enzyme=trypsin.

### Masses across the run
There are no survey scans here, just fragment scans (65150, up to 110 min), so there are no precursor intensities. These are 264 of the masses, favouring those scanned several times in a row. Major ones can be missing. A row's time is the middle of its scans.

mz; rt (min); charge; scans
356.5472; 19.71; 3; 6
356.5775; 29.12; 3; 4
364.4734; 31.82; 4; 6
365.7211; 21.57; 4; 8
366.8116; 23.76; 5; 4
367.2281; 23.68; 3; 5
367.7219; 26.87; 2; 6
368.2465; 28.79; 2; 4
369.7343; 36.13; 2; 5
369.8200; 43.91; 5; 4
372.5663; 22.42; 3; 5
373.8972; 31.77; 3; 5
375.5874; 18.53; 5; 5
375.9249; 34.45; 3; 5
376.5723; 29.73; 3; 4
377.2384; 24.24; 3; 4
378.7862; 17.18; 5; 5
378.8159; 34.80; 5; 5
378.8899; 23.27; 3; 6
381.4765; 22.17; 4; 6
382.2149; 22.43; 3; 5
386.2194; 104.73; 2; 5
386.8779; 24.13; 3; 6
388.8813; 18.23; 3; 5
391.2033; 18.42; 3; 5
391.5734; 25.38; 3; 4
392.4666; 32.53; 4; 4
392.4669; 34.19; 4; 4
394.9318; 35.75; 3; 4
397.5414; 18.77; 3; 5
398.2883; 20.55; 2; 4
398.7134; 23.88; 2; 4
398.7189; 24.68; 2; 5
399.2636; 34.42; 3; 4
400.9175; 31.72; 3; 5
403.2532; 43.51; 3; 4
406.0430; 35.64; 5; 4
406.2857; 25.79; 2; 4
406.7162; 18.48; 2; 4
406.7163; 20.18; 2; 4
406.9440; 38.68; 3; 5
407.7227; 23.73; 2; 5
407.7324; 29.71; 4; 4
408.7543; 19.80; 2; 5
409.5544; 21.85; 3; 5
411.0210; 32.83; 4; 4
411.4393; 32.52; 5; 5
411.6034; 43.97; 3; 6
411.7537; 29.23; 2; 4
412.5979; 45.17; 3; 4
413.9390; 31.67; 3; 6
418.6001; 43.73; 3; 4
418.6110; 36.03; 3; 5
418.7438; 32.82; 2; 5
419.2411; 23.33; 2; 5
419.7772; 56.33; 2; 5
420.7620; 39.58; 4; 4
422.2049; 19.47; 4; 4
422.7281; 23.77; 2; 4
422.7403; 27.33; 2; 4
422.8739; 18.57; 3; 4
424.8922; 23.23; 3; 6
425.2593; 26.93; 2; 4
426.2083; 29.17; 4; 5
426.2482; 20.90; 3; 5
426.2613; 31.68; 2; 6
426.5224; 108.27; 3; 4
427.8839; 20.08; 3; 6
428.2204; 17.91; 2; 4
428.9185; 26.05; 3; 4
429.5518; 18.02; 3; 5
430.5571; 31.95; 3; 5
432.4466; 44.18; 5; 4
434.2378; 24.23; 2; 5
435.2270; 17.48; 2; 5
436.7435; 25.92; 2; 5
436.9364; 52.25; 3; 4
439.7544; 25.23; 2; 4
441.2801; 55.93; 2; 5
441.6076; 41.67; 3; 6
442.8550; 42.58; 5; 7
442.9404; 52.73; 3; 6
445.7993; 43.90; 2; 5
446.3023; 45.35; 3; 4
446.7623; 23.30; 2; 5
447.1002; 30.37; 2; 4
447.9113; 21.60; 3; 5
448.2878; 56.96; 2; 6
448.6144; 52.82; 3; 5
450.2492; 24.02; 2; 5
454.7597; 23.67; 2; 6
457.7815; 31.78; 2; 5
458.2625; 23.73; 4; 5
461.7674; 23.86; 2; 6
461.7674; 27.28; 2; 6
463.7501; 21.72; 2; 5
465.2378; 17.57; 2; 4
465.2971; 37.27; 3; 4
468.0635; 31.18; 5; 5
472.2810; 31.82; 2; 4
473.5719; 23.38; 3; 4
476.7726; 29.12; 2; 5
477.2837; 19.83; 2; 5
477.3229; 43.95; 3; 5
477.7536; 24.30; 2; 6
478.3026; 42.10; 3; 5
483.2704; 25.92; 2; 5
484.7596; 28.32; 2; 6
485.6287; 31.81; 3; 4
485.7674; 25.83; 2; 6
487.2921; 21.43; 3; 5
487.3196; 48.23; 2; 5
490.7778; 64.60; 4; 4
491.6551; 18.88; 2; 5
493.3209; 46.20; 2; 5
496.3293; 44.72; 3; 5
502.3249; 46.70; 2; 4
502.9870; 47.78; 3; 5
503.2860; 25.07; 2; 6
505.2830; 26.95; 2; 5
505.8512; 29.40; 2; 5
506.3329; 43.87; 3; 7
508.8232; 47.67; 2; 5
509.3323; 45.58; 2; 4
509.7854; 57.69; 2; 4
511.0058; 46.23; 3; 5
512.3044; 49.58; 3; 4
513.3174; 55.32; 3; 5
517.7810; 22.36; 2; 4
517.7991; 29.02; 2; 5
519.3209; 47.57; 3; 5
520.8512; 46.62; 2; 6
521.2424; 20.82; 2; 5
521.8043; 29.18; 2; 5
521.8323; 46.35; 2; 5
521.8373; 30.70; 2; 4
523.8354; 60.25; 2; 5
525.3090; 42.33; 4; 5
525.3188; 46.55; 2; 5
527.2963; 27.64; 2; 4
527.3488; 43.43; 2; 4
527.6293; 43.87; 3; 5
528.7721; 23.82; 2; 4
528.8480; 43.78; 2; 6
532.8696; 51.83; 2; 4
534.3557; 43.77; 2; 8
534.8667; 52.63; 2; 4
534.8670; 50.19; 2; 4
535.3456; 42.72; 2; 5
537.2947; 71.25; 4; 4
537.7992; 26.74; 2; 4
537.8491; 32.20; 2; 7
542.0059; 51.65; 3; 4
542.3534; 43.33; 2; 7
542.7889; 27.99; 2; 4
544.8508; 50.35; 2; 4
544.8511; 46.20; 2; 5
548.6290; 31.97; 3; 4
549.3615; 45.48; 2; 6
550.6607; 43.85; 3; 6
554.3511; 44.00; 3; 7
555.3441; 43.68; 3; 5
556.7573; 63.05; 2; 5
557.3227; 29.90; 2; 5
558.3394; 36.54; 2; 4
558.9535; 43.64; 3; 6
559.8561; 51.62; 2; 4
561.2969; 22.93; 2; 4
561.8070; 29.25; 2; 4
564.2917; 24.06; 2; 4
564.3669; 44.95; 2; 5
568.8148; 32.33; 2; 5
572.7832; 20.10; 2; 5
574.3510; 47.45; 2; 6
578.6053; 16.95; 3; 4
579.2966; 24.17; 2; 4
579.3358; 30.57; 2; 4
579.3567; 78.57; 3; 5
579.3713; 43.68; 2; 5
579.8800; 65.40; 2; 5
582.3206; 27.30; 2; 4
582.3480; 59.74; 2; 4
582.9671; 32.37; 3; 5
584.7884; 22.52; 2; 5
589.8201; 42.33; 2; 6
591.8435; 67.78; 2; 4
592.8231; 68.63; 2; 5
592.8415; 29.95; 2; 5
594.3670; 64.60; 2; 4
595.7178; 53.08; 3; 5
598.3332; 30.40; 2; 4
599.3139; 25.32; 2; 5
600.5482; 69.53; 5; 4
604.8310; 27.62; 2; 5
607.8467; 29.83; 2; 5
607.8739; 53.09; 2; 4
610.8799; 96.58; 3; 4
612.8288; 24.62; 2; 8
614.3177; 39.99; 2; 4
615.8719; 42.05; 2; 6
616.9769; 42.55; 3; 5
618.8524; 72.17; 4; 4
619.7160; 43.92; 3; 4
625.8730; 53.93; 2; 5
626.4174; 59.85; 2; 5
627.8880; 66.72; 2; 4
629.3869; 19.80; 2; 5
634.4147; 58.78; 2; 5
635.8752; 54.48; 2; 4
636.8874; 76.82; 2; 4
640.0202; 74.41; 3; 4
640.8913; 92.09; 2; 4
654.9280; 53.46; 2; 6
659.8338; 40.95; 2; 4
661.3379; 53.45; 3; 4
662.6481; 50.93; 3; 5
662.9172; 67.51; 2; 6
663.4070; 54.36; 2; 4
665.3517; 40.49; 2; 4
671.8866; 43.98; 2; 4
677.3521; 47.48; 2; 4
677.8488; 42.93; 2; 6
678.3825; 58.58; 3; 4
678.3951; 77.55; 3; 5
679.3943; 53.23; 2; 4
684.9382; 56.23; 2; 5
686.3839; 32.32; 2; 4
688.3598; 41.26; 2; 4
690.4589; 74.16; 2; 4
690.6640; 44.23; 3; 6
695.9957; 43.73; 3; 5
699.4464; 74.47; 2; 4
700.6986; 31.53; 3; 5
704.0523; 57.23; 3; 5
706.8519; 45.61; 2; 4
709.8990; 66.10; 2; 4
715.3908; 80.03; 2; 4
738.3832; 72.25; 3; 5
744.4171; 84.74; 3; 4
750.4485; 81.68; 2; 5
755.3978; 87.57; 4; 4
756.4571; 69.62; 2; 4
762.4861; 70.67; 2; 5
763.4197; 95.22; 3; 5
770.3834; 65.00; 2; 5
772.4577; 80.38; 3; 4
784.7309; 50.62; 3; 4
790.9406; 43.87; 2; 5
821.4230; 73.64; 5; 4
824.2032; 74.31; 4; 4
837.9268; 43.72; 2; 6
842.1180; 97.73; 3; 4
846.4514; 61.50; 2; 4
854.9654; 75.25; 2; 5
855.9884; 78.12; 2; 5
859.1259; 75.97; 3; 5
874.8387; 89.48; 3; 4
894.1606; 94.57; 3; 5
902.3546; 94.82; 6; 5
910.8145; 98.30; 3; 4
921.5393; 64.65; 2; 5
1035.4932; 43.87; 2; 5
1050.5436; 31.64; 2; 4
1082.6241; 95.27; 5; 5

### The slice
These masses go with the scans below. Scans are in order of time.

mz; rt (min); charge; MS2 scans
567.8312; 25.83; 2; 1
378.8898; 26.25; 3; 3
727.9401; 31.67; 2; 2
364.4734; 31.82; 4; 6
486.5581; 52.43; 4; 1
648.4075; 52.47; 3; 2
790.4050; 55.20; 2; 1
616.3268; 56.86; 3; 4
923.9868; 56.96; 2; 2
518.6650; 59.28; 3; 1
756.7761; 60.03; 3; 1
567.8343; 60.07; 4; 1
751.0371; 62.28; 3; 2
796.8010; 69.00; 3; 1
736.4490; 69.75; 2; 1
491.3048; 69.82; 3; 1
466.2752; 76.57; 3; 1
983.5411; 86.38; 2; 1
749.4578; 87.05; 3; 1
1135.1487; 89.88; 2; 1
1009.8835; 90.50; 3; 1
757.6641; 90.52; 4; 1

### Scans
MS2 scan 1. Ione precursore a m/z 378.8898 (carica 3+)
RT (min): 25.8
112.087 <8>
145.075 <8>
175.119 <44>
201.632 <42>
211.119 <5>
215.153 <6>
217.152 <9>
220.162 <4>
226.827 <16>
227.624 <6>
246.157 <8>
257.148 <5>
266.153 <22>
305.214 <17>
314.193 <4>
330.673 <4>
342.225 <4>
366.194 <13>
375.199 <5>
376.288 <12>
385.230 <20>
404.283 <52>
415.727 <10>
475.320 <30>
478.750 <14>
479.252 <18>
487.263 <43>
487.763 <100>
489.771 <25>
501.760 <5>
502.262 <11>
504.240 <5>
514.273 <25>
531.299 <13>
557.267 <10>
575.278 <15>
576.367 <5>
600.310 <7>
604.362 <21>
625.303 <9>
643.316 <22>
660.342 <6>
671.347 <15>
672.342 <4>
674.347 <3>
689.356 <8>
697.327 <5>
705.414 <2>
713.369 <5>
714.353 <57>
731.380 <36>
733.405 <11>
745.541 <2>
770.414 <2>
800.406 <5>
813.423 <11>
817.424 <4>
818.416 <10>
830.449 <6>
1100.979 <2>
Ranked matches:
  (tmtpro)-VAEEARR	99%
Annotation: 175.119 = y1, 201.632 = y3++, 531.299 = y4, 266.153 = y4++, 660.342 = y5, 330.673 = y5++, 731.380 = y6, 366.194 = y6++, 404.283 = b1, 475.320 = b2, 604.362 = b3, 733.405 = b4, 314.193 = y2-NH3, 385.230 = y3-NH3, 514.273 = y4-NH3, 257.148 = y4-H2O++, 643.316 = y5-NH3, 713.369 = y6-H2O, 714.353 = y6-NH3, 376.288 = a1, 576.367 = a3, 705.414 = a4, 112.087 = Imm-R-NH3, 305.214 = cleaved tag

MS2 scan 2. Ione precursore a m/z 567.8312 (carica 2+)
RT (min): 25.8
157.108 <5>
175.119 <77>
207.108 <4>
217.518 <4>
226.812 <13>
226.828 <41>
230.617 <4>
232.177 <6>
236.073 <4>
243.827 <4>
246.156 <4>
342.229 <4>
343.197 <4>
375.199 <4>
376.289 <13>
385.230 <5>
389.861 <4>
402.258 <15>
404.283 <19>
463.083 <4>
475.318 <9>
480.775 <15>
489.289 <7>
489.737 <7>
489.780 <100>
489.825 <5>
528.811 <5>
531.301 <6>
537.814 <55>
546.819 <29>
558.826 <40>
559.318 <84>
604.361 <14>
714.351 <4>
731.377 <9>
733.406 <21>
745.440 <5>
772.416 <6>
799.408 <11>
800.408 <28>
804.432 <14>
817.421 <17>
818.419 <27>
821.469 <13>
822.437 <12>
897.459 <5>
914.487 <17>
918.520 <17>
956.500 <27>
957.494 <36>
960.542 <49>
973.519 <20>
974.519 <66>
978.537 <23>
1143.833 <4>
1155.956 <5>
The same neutral mass as scan 1, at another charge and at about the same time. Shared peaks include that scan's b1, b2, b3, b4, y1, y4 and y6.
Ranked matches:
  (tmtpro)-VAEEARR	98%
Annotation: 175.119 = y1, 402.258 = y3, 531.301 = y4, 731.377 = y6, 404.283 = b1, 475.318 = b2, 604.361 = b3, 733.406 = b4, 804.432 = b5, 960.542 = b6, 480.775 = b6++, 157.108 = y1-H2O, 385.230 = y3-NH3, 714.351 = y6-NH3, 376.289 = a1, 558.826 = p-H2O++, 559.318 = p-NH3++

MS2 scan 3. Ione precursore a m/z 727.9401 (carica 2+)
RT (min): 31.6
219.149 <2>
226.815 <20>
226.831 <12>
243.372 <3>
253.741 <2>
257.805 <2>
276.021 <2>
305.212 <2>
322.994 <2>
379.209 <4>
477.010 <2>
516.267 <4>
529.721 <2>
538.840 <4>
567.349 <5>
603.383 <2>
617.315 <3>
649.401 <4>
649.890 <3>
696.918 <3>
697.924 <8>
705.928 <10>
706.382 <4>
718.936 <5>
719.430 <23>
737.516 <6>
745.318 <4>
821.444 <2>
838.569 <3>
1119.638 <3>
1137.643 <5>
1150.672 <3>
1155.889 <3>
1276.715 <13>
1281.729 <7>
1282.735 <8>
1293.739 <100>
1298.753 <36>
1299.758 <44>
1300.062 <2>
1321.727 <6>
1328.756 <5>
Ranked matches:
  (tmtpro)-K(tmtpro)TTHGFR	90%
Annotation: 379.209 = y3, 516.267 = y4, 617.315 = y5, 737.516 = b1, 838.569 = b2, 538.840 = b4++, 567.349 = b5++, 718.936 = p-H2O++, 719.430 = p-NH3++, 305.212 = cleaved tag

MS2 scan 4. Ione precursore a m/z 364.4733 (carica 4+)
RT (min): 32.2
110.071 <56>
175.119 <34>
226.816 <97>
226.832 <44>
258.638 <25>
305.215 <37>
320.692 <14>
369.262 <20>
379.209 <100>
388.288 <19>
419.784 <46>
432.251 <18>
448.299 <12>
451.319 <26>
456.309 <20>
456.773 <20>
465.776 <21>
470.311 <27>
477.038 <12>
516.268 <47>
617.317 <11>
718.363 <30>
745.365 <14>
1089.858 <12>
The same neutral mass as scan 3, at another charge. Shared peaks include that scan's y3, y4 and y5.
Ranked matches:
  (tmtpro)-K(tmtpro)TTHGFR	99%
Annotation: 175.119 = y1, 379.209 = y3, 516.268 = y4, 258.638 = y4++, 617.317 = y5, 718.363 = y6, 369.262 = b1++, 419.784 = b2++, 470.311 = b3++, 110.071 = Imm-H, 305.215 = cleaved tag

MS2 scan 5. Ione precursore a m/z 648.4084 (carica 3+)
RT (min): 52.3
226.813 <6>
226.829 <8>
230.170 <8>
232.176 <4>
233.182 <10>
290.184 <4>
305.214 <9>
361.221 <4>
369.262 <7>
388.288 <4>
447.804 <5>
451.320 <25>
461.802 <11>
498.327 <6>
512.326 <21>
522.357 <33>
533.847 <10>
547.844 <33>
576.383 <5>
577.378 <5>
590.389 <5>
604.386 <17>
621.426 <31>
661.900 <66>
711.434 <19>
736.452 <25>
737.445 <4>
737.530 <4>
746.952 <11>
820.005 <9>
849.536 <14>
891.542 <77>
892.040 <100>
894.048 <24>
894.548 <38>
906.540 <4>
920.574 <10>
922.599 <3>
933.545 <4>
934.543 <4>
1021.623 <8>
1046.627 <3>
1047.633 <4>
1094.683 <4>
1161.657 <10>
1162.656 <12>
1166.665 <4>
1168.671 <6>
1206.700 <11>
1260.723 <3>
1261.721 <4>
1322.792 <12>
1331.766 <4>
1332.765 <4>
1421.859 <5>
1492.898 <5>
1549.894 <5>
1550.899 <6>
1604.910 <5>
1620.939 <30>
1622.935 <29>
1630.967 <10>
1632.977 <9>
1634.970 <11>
Ranked matches:
  (tmtpro)-K(tmtpro)GQTALDVAK(tmtpro)	99%
Annotation: 451.320 = y1, 522.357 = y2, 621.426 = y3, 736.452 = y4, 849.536 = y5, 920.574 = y6, 1021.623 = y7, 1206.700 = y9, 369.262 = b1++, 922.599 = b3, 461.802 = b3++, 512.326 = b4++, 1094.683 = b5, 547.844 = b5++, 604.386 = b6++, 1322.792 = b7, 661.900 = b7++, 1421.859 = b8, 711.434 = b8++, 1492.898 = b9, 746.952 = b9++, 305.214 = cleaved tag

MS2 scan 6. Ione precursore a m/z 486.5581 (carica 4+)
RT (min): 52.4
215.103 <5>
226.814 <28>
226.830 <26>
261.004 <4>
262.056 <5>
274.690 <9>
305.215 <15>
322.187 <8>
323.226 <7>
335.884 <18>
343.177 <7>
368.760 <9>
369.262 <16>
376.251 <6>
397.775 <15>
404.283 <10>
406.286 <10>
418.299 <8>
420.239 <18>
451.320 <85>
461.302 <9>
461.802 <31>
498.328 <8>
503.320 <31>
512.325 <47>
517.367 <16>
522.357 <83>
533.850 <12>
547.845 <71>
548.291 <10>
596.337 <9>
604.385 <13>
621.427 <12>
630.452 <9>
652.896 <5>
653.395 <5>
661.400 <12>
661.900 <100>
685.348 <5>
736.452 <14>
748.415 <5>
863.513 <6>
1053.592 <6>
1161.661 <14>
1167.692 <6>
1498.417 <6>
Same neutral mass as scan 5, in a different charge state and at about the same time. Recurring here: scan 5's b4++, b5++, b6++, b7++, y1, y2, y3 and y4.
Ranked matches:
  (tmtpro)-K(tmtpro)GQTALDVAK(tmtpro)	99%
Annotation: 451.320 = y1, 522.357 = y2, 621.427 = y3, 736.452 = y4, 369.262 = b1++, 397.775 = b2++, 461.802 = b3++, 512.325 = b4++, 547.845 = b5++, 604.385 = b6++, 661.900 = b7++, 503.320 = b4-H2O++, 652.896 = b7-H2O++, 215.103 = internal DV, 305.215 = cleaved tag, 653.395 = b7-H2O++ isotope

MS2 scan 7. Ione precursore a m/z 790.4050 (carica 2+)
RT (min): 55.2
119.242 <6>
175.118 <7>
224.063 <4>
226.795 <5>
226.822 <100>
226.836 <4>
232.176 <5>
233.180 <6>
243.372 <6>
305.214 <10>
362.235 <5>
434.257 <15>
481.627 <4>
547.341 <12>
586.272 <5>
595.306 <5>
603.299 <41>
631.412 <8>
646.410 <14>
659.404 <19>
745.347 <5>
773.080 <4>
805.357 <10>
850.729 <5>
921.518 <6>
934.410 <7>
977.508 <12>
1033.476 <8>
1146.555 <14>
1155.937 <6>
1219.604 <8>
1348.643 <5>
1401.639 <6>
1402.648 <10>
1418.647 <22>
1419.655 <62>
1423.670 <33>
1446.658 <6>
Ranked matches:
  (tmtpro)-ELVESDQNWR	99%
Annotation: 175.118 = y1, 603.299 = y4, 805.357 = y6, 934.410 = y7, 1033.476 = y8, 1146.555 = y9, 434.257 = b1, 547.341 = b2, 646.410 = b3, 977.508 = b6, 1219.604 = b8, 586.272 = y4-NH3, 305.214 = cleaved tag

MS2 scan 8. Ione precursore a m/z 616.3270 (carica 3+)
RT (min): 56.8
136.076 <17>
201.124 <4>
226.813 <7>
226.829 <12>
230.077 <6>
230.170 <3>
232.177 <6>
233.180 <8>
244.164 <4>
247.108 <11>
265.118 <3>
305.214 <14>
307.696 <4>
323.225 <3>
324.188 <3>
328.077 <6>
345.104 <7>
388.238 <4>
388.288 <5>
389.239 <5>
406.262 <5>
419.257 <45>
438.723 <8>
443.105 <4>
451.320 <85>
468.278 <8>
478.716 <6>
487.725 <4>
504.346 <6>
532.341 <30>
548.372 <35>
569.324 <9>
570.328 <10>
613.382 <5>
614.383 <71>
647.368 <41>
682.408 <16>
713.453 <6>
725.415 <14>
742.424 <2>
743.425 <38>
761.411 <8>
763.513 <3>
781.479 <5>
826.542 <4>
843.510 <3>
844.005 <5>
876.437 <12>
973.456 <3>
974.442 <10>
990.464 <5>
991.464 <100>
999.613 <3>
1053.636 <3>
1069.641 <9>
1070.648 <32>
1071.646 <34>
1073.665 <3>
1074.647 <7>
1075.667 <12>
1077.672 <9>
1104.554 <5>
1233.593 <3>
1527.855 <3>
Ranked matches:
  (tmtpro)-NLDNDDIEYK(tmtpro)	99%
Annotation: 451.320 = y1, 614.383 = y2, 307.696 = y2++, 743.425 = y3, 419.257 = b1, 532.341 = b2, 647.368 = b3, 761.411 = b4, 876.437 = b5, 991.464 = b6, 1104.554 = b7, 1233.593 = b8, 725.415 = y3-H2O, 973.456 = b6-H2O, 974.442 = b6-NH3, 504.346 = a2, 230.077 = internal DN, 345.104 = internal DND, 136.076 = Imm-Y, 305.214 = cleaved tag

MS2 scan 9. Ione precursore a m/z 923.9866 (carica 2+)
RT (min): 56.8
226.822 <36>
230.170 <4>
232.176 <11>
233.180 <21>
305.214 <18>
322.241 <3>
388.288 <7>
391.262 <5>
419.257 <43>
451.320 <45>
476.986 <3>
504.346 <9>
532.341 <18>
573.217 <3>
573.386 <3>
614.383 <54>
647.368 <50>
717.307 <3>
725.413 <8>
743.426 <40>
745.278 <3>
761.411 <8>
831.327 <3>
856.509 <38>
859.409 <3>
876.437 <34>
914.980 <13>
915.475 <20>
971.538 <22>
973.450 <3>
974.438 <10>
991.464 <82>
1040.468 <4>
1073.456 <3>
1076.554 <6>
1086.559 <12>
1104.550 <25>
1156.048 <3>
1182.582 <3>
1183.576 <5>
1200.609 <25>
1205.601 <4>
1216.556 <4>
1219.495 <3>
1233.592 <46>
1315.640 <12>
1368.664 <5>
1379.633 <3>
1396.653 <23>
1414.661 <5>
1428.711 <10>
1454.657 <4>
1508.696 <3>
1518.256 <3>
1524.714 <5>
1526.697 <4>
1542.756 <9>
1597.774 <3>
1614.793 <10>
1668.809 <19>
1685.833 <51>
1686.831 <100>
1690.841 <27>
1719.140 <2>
The same neutral mass as scan 8, at another charge and at about the same time. Recurring here: scan 8's b4, b5, b6, b7, b8, y1, y2 and y3.
Ranked matches:
  (tmtpro)-NLDNDDIEYK(tmtpro)	99%
Annotation: 451.320 = y1, 614.383 = y2, 743.426 = y3, 856.509 = y4, 971.538 = y5, 1086.559 = y6, 1200.609 = y7, 1315.640 = y8, 1428.711 = y9, 419.257 = b1, 532.341 = b2, 647.368 = b3, 761.411 = b4, 876.437 = b5, 991.464 = b6, 1104.550 = b7, 1233.592 = b8, 1396.653 = b9, 725.413 = y3-H2O, 1183.576 = y7-NH3, 859.409 = b5-NH3, 973.450 = b6-H2O, 974.438 = b6-NH3, 1216.556 = b8-NH3, 1379.633 = b9-NH3, 391.262 = a1, 504.346 = a2, 1076.554 = a7, 1205.601 = a8, 1368.664 = a9, 914.980 = p-H2O++, 915.475 = p-NH3++, 305.214 = cleaved tag

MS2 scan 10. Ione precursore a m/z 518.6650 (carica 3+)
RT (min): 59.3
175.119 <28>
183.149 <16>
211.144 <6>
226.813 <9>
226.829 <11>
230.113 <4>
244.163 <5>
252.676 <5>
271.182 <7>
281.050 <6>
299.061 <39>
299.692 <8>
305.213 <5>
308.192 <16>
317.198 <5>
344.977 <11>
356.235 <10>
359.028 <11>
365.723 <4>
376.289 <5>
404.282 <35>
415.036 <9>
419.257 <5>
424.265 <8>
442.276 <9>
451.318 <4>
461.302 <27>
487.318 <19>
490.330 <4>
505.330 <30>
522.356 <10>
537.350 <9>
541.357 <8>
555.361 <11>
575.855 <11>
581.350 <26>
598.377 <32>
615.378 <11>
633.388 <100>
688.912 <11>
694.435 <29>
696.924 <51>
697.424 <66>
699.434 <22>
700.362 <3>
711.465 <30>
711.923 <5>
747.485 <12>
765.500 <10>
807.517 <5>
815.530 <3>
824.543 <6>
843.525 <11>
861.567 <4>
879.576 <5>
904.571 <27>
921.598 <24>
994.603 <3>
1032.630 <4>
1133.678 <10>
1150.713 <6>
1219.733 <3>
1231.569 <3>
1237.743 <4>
Ranked matches:
  (tmtpro)-VTQPIIGPLRR	99%
Annotation: 175.119 = y1, 541.357 = y4, 271.182 = y4++, 598.377 = y5, 299.692 = y5++, 711.465 = y6, 356.235 = y6++, 824.543 = y7, 921.598 = y8, 461.302 = y8++, 1150.713 = y10, 575.855 = y10++, 404.282 = b1, 505.330 = b2, 633.388 = b3, 843.525 = b5, 581.350 = y5-NH3, 694.435 = y6-NH3, 807.517 = y7-NH3, 904.571 = y8-NH3, 1032.630 = y9-NH3, 1133.678 = y10-NH3, 487.318 = b2-H2O, 615.378 = b3-H2O, 376.289 = a1, 815.530 = a5, 183.149 = internal PI-CO, 211.144 = internal PI, 230.113 = internal TQ, 424.265 = internal GPLR, 305.213 = cleaved tag

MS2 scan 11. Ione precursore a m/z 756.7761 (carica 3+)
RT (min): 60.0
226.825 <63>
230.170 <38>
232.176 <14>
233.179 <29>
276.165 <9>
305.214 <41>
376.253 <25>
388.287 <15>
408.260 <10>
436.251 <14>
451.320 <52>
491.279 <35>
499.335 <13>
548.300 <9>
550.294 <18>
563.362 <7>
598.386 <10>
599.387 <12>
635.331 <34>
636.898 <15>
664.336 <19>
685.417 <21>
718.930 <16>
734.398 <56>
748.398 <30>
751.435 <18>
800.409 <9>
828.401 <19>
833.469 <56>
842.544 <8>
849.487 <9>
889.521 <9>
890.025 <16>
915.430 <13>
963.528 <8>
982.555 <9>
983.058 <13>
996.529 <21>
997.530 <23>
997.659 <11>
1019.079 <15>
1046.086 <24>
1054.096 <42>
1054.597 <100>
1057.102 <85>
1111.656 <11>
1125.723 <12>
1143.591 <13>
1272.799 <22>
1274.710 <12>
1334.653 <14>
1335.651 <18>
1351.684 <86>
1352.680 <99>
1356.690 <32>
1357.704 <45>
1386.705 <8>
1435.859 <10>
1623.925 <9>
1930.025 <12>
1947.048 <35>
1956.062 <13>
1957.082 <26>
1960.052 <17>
Ranked matches:
  (tmtpro)-ADGSVVYFQNK(tmtpro)K(tmtpro)	99%
Annotation: 451.320 = y1, 997.659 = y3, 499.335 = y3++, 1125.723 = y4, 563.362 = y4++, 1272.799 = y5, 636.898 = y5++, 1435.859 = y6, 889.521 = y10++, 376.253 = b1, 491.279 = b2, 548.300 = b3, 635.331 = b4, 734.398 = b5, 833.469 = b6, 996.529 = b7, 1143.591 = b8, 305.214 = cleaved tag, 890.025 = y10++ isotope, 997.530 = b7 isotope

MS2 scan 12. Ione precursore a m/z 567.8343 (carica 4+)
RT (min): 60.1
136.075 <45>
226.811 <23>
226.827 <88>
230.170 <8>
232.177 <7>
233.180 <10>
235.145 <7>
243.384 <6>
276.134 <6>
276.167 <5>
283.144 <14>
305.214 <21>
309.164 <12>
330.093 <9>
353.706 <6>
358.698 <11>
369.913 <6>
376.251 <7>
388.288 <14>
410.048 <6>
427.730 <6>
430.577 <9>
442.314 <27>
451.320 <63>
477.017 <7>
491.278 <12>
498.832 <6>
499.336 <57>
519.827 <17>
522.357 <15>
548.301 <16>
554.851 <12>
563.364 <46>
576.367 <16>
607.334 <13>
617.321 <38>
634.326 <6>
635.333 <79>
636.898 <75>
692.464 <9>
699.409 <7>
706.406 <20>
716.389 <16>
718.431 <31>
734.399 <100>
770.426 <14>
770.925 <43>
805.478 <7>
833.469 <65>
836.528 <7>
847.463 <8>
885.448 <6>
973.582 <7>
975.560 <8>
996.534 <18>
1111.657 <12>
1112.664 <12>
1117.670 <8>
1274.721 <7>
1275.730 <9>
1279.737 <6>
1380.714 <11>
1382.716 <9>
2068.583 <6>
Same neutral mass as scan 11, in a different charge state and at about the same time. Recurring here: scan 11's b4, b5, b6, b7, y1, y3++, y4++ and y5++.
Ranked matches:
  (tmtpro)-ADGSVVYFQNK(tmtpro)K(tmtpro)	99%
Annotation: 451.320 = y1, 442.314 = y2++, 499.336 = y3++, 563.364 = y4++, 636.898 = y5++, 718.431 = y6++, 376.251 = b1, 491.278 = b2, 548.301 = b3, 635.333 = b4, 734.399 = b5, 833.469 = b6, 996.534 = b7, 554.851 = y4-NH3++, 617.321 = b4-H2O, 716.389 = b5-H2O, 607.334 = a4, 706.406 = a5, 805.478 = a6, 276.134 = internal FQ, 136.075 = Imm-Y, 305.214 = cleaved tag

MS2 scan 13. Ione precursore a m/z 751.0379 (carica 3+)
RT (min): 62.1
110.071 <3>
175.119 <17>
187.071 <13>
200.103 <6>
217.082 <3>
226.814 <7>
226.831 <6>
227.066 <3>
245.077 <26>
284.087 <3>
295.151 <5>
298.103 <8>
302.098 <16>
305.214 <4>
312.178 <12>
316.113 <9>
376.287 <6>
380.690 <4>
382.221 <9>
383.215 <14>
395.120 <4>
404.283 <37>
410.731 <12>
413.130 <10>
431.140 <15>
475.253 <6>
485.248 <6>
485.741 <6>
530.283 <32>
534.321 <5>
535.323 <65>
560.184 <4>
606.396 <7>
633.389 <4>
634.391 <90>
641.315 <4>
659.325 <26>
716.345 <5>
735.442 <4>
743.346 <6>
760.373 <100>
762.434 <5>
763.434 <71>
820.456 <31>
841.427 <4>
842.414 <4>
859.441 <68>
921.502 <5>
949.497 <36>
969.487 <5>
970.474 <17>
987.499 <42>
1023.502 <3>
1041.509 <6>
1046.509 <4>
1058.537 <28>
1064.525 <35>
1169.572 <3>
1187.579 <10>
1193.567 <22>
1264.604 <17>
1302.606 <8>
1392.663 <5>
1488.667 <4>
Ranked matches:
  (tmtpro)-VMVEGEDEAQVTEFAHR	99%
Annotation: 175.119 = y1, 312.178 = y2, 383.215 = y3, 530.283 = y4, 659.325 = y5, 760.373 = y6, 380.690 = y6++, 859.441 = y7, 987.499 = y8, 1058.537 = y9, 1187.579 = y10, 1302.606 = y11, 1488.667 = y13, 404.283 = b1, 535.323 = b2, 634.391 = b3, 763.434 = b4, 820.456 = b5, 949.497 = b6, 1064.525 = b7, 1193.567 = b8, 1264.604 = b9, 1392.663 = b10, 295.151 = y2-NH3, 641.315 = y5-H2O, 743.346 = y6-NH3, 841.427 = y7-H2O, 842.414 = y7-NH3, 969.487 = y8-H2O, 970.474 = y8-NH3, 485.248 = y8-H2O++, 485.741 = y8-NH3++, 1041.509 = y9-NH3, 1169.572 = y10-H2O, 1046.509 = b7-H2O, 376.287 = a1, 606.396 = a3, 735.442 = a4, 921.502 = a6, 187.071 = internal EG, 200.103 = internal AQ, 217.082 = internal ED-CO, 227.066 = internal ED-H2O, 245.077 = internal ED, 284.087 = internal GED-H2O, 298.103 = internal EGE-H2O, 302.098 = internal GED, 316.113 = internal EGE, 431.140 = internal EGED, 110.071 = Imm-H, 305.214 = cleaved tag

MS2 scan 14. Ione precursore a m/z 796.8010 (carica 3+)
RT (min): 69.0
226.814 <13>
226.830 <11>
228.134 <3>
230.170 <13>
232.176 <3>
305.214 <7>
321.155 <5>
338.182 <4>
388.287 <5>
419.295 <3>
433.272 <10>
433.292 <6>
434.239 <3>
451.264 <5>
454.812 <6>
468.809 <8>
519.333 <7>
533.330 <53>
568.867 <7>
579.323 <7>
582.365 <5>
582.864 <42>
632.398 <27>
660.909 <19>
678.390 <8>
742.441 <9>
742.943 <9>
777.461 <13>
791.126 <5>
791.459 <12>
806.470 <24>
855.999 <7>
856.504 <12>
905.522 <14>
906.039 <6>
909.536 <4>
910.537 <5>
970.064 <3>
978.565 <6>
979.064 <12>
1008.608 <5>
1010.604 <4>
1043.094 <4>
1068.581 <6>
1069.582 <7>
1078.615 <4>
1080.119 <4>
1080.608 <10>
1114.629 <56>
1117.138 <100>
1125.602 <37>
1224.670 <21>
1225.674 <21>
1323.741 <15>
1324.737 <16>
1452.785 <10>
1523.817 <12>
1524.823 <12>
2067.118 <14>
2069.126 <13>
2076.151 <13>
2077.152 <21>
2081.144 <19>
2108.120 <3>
Ranked matches:
  (tmtpro)-QK(tmtpro)AEVVGYQVVQIYR	99%
Annotation: 338.182 = y2, 451.264 = y3, 579.323 = y4, 678.390 = y5, 777.461 = y6, 905.522 = y7, 1068.581 = y8, 1125.602 = y9, 1224.670 = y10, 1323.741 = y11, 1452.785 = y12, 1523.817 = y13, 978.565 = y14++, 433.272 = b1, 433.292 = b2++, 468.809 = b3++, 533.330 = b4++, 582.864 = b5++, 632.398 = b6++, 660.909 = b7++, 742.441 = b8++, 806.470 = b9++, 855.999 = b10++, 321.155 = y2-NH3, 434.239 = y3-NH3, 791.126 = p-NH3+++, 228.134 = internal QV, 305.214 = cleaved tag, 742.943 = b8++ isotope, 791.459 = p-NH3+++ isotope, 856.504 = b10++ isotope, 979.064 = y14++ isotope, 1069.582 = y8 isotope, 1225.674 = y10 isotope, 1324.737 = y11 isotope, 1524.823 = y13 isotope

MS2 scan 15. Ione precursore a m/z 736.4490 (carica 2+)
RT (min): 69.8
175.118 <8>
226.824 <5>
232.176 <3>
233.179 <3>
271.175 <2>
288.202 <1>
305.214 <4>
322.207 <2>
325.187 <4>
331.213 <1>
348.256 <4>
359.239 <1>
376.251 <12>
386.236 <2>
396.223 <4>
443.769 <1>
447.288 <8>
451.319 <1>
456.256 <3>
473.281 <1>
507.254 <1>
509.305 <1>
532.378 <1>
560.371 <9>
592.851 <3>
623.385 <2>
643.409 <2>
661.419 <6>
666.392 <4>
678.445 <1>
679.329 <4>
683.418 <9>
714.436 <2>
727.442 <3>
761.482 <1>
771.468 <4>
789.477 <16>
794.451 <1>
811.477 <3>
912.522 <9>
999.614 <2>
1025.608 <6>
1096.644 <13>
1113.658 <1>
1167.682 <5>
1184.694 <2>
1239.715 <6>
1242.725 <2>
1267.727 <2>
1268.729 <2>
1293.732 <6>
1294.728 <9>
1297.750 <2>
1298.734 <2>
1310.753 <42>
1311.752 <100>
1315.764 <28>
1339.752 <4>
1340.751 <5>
Ranked matches:
  (tmtpro)-AALTQPLNALR	99%
Annotation: 175.118 = y1, 288.202 = y2, 359.239 = y3, 473.281 = y4, 683.418 = y6, 811.477 = y7, 912.522 = y8, 1025.608 = y9, 1096.644 = y10, 376.251 = b1, 447.288 = b2, 560.371 = b3, 661.419 = b4, 789.477 = b5, 999.614 = b7, 1113.658 = b8, 1184.694 = b9, 271.175 = y2-NH3, 456.256 = y4-NH3, 666.392 = y6-NH3, 794.451 = y7-NH3, 643.409 = b4-H2O, 771.468 = b5-H2O, 348.256 = a1, 532.378 = a3, 761.482 = a5, 727.442 = p-H2O++, 325.187 = internal PLN, 396.223 = internal PLNA, 509.305 = internal PLNAL, 305.214 = cleaved tag

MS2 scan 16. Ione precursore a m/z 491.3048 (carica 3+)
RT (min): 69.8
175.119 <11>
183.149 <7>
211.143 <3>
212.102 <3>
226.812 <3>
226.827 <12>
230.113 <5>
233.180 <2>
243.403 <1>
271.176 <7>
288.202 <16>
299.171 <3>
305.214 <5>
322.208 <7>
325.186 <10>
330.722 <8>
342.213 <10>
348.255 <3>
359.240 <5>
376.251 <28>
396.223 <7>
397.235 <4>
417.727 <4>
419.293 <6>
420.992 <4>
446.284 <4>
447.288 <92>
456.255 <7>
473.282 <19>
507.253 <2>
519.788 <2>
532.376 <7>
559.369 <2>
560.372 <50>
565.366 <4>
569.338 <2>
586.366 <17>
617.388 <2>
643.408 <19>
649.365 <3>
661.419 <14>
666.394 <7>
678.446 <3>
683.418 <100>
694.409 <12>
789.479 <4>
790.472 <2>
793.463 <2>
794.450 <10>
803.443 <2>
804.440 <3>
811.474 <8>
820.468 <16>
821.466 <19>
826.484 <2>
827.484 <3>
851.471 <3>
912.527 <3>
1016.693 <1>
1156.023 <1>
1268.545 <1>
The same neutral mass as scan 15, at another charge and at about the same time. The peaks in common include scan 15's b5, y1, y2, y3, y4, y6, y7 and y8.
Ranked matches:
  (tmtpro)-AALTQPLNALR	90%
Annotation: 175.119 = y1, 288.202 = y2, 359.240 = y3, 473.282 = y4, 586.366 = y5, 683.418 = y6, 342.213 = y6++, 811.474 = y7, 912.527 = y8, 376.251 = b1, 447.288 = b2, 560.372 = b3, 661.419 = b4, 789.479 = b5, 271.176 = y2-NH3, 456.255 = y4-NH3, 569.338 = y5-NH3, 666.394 = y6-NH3, 794.450 = y7-NH3, 643.408 = b4-H2O, 348.255 = a1, 419.293 = a2, 532.376 = a3, 183.149 = internal PL-CO, 211.143 = internal PL, 212.102 = internal TQ-H2O, 230.113 = internal TQ, 299.171 = internal LNA, 325.186 = internal PLN, 396.223 = internal PLNA, 305.214 = cleaved tag

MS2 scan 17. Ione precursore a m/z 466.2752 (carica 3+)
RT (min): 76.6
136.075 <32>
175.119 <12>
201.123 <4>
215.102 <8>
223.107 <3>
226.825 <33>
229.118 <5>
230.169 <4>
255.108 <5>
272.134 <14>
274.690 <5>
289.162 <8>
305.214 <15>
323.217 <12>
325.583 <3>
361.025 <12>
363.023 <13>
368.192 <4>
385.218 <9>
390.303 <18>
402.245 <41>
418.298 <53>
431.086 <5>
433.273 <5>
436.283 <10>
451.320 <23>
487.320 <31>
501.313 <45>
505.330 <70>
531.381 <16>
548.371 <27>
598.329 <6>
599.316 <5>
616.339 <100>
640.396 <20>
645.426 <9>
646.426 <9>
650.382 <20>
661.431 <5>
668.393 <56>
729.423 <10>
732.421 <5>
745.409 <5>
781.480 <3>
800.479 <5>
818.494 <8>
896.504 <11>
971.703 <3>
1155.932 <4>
Ranked matches:
  (tmtpro)-ISYIDVLNR	99%
Annotation: 175.119 = y1, 289.162 = y2, 402.245 = y3, 501.313 = y4, 616.339 = y5, 729.423 = y6, 418.298 = b1, 505.330 = b2, 668.393 = b3, 781.480 = b4, 896.504 = b5, 272.134 = y2-NH3, 385.218 = y3-NH3, 598.329 = y5-H2O, 599.316 = y5-NH3, 487.320 = b2-H2O, 650.382 = b3-H2O, 390.303 = a1, 640.396 = a3, 201.123 = internal ID-CO, 215.102 = internal DV, 229.118 = internal ID, 136.075 = Imm-Y, 305.214 = cleaved tag

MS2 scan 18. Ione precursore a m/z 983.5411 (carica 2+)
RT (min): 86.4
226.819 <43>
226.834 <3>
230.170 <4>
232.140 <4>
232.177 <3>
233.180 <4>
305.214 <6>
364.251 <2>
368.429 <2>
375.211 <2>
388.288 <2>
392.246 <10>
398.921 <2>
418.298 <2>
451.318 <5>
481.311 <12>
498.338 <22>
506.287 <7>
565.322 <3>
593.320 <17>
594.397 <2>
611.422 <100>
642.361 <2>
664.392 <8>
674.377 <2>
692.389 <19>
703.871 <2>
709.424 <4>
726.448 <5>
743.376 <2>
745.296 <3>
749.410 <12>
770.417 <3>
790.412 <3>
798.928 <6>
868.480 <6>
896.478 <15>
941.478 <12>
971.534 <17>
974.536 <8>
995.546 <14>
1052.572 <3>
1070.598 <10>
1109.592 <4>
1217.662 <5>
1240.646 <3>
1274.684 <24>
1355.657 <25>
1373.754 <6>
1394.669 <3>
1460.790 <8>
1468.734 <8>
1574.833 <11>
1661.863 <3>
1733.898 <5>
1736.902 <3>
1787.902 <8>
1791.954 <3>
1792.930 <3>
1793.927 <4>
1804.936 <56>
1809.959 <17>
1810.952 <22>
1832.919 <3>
Ranked matches:
  (tmtpro)-SNSVGFVGGMDIPLIR	99%
Annotation: 498.338 = y4, 611.422 = y5, 726.448 = y6, 971.534 = y9, 1070.598 = y10, 1217.662 = y11, 1274.684 = y12, 1373.754 = y13, 1460.790 = y14, 1574.833 = y15, 392.246 = b1, 506.287 = b2, 593.320 = b3, 692.389 = b4, 749.410 = b5, 896.478 = b6, 995.546 = b7, 1052.572 = b8, 1109.592 = b9, 1355.657 = b11, 1468.734 = b12, 1791.954 = b15, 481.311 = y4-NH3, 594.397 = y5-NH3, 709.424 = y6-NH3, 674.377 = b4-H2O, 1661.863 = b14-NH3, 364.251 = a1, 565.322 = a3, 664.392 = a4, 868.480 = a6, 974.536 = p-H2O++, 305.214 = cleaved tag

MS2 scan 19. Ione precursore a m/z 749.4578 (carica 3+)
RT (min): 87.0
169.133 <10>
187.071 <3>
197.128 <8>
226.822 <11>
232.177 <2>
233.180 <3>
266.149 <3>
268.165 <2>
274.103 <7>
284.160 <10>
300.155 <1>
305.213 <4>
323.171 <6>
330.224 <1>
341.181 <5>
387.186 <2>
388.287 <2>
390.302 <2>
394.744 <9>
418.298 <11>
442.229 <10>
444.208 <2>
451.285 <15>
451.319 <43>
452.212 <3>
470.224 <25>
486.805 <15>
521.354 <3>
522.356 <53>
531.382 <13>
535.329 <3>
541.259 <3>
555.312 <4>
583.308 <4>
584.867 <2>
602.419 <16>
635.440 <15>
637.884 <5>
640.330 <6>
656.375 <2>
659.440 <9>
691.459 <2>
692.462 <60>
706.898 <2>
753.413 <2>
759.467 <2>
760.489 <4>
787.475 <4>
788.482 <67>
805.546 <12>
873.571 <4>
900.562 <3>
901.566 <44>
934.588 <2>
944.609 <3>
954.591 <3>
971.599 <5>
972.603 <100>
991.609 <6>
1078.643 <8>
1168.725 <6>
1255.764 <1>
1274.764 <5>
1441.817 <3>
Ranked matches:
  (tmtpro)-LLAGELAPVSGEIGLAK(tmtpro)	99%
Annotation: 451.319 = y1, 522.356 = y2, 635.440 = y3, 692.462 = y4, 805.546 = y5, 934.588 = y6, 991.609 = y7, 1078.643 = y8, 1274.764 = y10, 637.884 = y10++, 418.298 = b1, 531.382 = b2, 602.419 = b3, 659.440 = b4, 788.482 = b5, 901.566 = b6, 972.603 = b7, 1168.725 = b9, 1255.764 = b10, 1441.817 = b12, 954.591 = b7-H2O, 390.302 = a1, 760.489 = a5, 873.571 = a6, 944.609 = a7, 169.133 = internal PV-CO, 187.071 = internal GE, 197.128 = internal PV, 266.149 = internal PVS-H2O, 268.165 = internal APV, 274.103 = internal SGE, 284.160 = internal PVS, 300.155 = internal GEL, 341.181 = internal PVSG, 387.186 = internal SGEI, 470.224 = internal PVSGE, 583.308 = internal PVSGEI, 305.213 = cleaved tag

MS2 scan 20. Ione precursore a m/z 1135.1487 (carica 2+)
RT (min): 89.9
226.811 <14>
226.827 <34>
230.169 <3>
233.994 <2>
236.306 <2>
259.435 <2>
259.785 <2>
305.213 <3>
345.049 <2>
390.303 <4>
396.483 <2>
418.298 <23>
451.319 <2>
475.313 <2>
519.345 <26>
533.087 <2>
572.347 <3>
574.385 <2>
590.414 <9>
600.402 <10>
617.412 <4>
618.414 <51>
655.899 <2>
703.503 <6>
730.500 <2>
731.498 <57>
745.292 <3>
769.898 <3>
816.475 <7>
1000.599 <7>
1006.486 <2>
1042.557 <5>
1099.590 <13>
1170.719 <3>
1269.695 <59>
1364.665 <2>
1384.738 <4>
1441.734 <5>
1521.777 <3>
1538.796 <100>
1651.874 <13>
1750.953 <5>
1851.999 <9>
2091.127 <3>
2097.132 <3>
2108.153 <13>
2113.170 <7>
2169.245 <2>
Ranked matches:
  (tmtpro)-LTVIPGDGIGPEIMAQVVR	99%
Annotation: 572.347 = y5, 816.475 = y7, 1099.590 = y10, 1269.695 = y12, 1441.734 = y14, 1538.796 = y15, 769.898 = y15++, 1651.874 = y16, 1750.953 = y17, 1851.999 = y18, 418.298 = b1, 519.345 = b2, 618.414 = b3, 731.498 = b4, 1000.599 = b7, 1521.777 = y15-NH3, 600.402 = b3-H2O, 390.303 = a1, 590.414 = a3, 703.503 = a4, 305.213 = cleaved tag

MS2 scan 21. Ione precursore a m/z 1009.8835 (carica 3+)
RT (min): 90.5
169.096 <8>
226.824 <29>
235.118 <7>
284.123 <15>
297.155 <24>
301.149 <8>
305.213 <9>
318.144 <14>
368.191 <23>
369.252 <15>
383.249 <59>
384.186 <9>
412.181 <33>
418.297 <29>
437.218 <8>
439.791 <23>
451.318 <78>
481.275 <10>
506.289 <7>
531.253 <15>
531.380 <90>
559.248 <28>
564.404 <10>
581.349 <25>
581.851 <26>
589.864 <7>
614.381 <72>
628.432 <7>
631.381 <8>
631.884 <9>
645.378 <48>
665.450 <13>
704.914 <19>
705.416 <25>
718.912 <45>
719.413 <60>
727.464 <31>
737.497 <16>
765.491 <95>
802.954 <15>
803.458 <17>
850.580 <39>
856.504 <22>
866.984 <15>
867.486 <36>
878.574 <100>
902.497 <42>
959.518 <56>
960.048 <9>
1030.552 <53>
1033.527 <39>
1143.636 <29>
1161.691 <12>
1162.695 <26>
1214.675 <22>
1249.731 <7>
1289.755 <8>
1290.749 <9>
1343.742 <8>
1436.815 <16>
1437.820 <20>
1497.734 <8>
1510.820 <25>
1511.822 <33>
Ranked matches:
  (tmtpro)-NSPELGMPYGFPALSPSELATLK(tmtpro)	90%
Annotation: 451.318 = y1, 564.404 = y2, 665.450 = y3, 1162.695 = y8, 581.851 = y8++, 1249.731 = y9, 506.289 = b2, 902.497 = b6, 1033.527 = b7, 1497.734 = b11, 305.213 = cleaved tag

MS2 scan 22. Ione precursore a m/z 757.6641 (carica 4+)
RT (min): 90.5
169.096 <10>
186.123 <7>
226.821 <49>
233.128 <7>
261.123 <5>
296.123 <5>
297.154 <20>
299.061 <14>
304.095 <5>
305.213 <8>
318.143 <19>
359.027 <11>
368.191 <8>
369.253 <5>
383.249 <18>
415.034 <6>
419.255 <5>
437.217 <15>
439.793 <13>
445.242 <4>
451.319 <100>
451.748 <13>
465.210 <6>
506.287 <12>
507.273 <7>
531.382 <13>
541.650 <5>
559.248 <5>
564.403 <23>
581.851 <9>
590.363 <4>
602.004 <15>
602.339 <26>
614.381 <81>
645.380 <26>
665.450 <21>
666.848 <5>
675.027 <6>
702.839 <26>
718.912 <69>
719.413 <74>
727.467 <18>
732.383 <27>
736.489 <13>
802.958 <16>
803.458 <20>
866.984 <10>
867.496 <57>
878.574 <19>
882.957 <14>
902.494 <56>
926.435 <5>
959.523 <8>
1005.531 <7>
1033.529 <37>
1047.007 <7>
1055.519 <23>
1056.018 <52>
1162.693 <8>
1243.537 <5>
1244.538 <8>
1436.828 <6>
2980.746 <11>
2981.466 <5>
The same neutral mass as scan 21, in a different charge state and at about the same time. Shared peaks include that scan's b2, b6, b7, y1, y2, y3, y8 and y8++.
Ranked matches:
  (tmtpro)-NSPELGMPYGFPALSPSELATLK(tmtpro)	90%
Annotation: 451.319 = y1, 564.403 = y2, 665.450 = y3, 736.489 = y4, 1162.693 = y8, 581.851 = y8++, 419.255 = b1, 506.287 = b2, 732.383 = b4, 902.494 = b6, 1033.529 = b7, 1005.531 = a7, 318.143 = internal PYG, 465.210 = internal PYGF, 305.213 = cleaved tag

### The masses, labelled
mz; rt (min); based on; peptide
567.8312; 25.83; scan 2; (tmtpro)-VAEEARR
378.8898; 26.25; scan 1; (tmtpro)-VAEEARR
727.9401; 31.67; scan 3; (tmtpro)-K(tmtpro)TTHGFR
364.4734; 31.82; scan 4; (tmtpro)-K(tmtpro)TTHGFR
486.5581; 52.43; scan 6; (tmtpro)-K(tmtpro)GQTALDVAK(tmtpro)
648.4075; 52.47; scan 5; (tmtpro)-K(tmtpro)GQTALDVAK(tmtpro)
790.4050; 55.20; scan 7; (tmtpro)-ELVESDQNWR
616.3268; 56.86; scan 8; (tmtpro)-NLDNDDIEYK(tmtpro)
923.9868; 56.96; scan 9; (tmtpro)-NLDNDDIEYK(tmtpro)
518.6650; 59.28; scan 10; (tmtpro)-VTQPIIGPLRR
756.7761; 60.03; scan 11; (tmtpro)-ADGSVVYFQNK(tmtpro)K(tmtpro)
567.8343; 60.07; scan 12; (tmtpro)-ADGSVVYFQNK(tmtpro)K(tmtpro)
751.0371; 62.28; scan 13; (tmtpro)-VMVEGEDEAQVTEFAHR
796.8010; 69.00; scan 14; (tmtpro)-QK(tmtpro)AEVVGYQVVQIYR
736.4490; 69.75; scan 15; (tmtpro)-AALTQPLNALR
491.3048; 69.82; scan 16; (tmtpro)-AALTQPLNALR
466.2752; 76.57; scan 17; (tmtpro)-ISYIDVLNR
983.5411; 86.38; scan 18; (tmtpro)-SNSVGFVGGMDIPLIR
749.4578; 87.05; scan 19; (tmtpro)-LLAGELAPVSGEIGLAK(tmtpro)
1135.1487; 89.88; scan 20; (tmtpro)-LTVIPGDGIGPEIMAQVVR
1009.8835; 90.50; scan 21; (tmtpro)-NSPELGMPYGFPALSPSELATLK(tmtpro)
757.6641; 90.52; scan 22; (tmtpro)-NSPELGMPYGFPALSPSELATLK(tmtpro)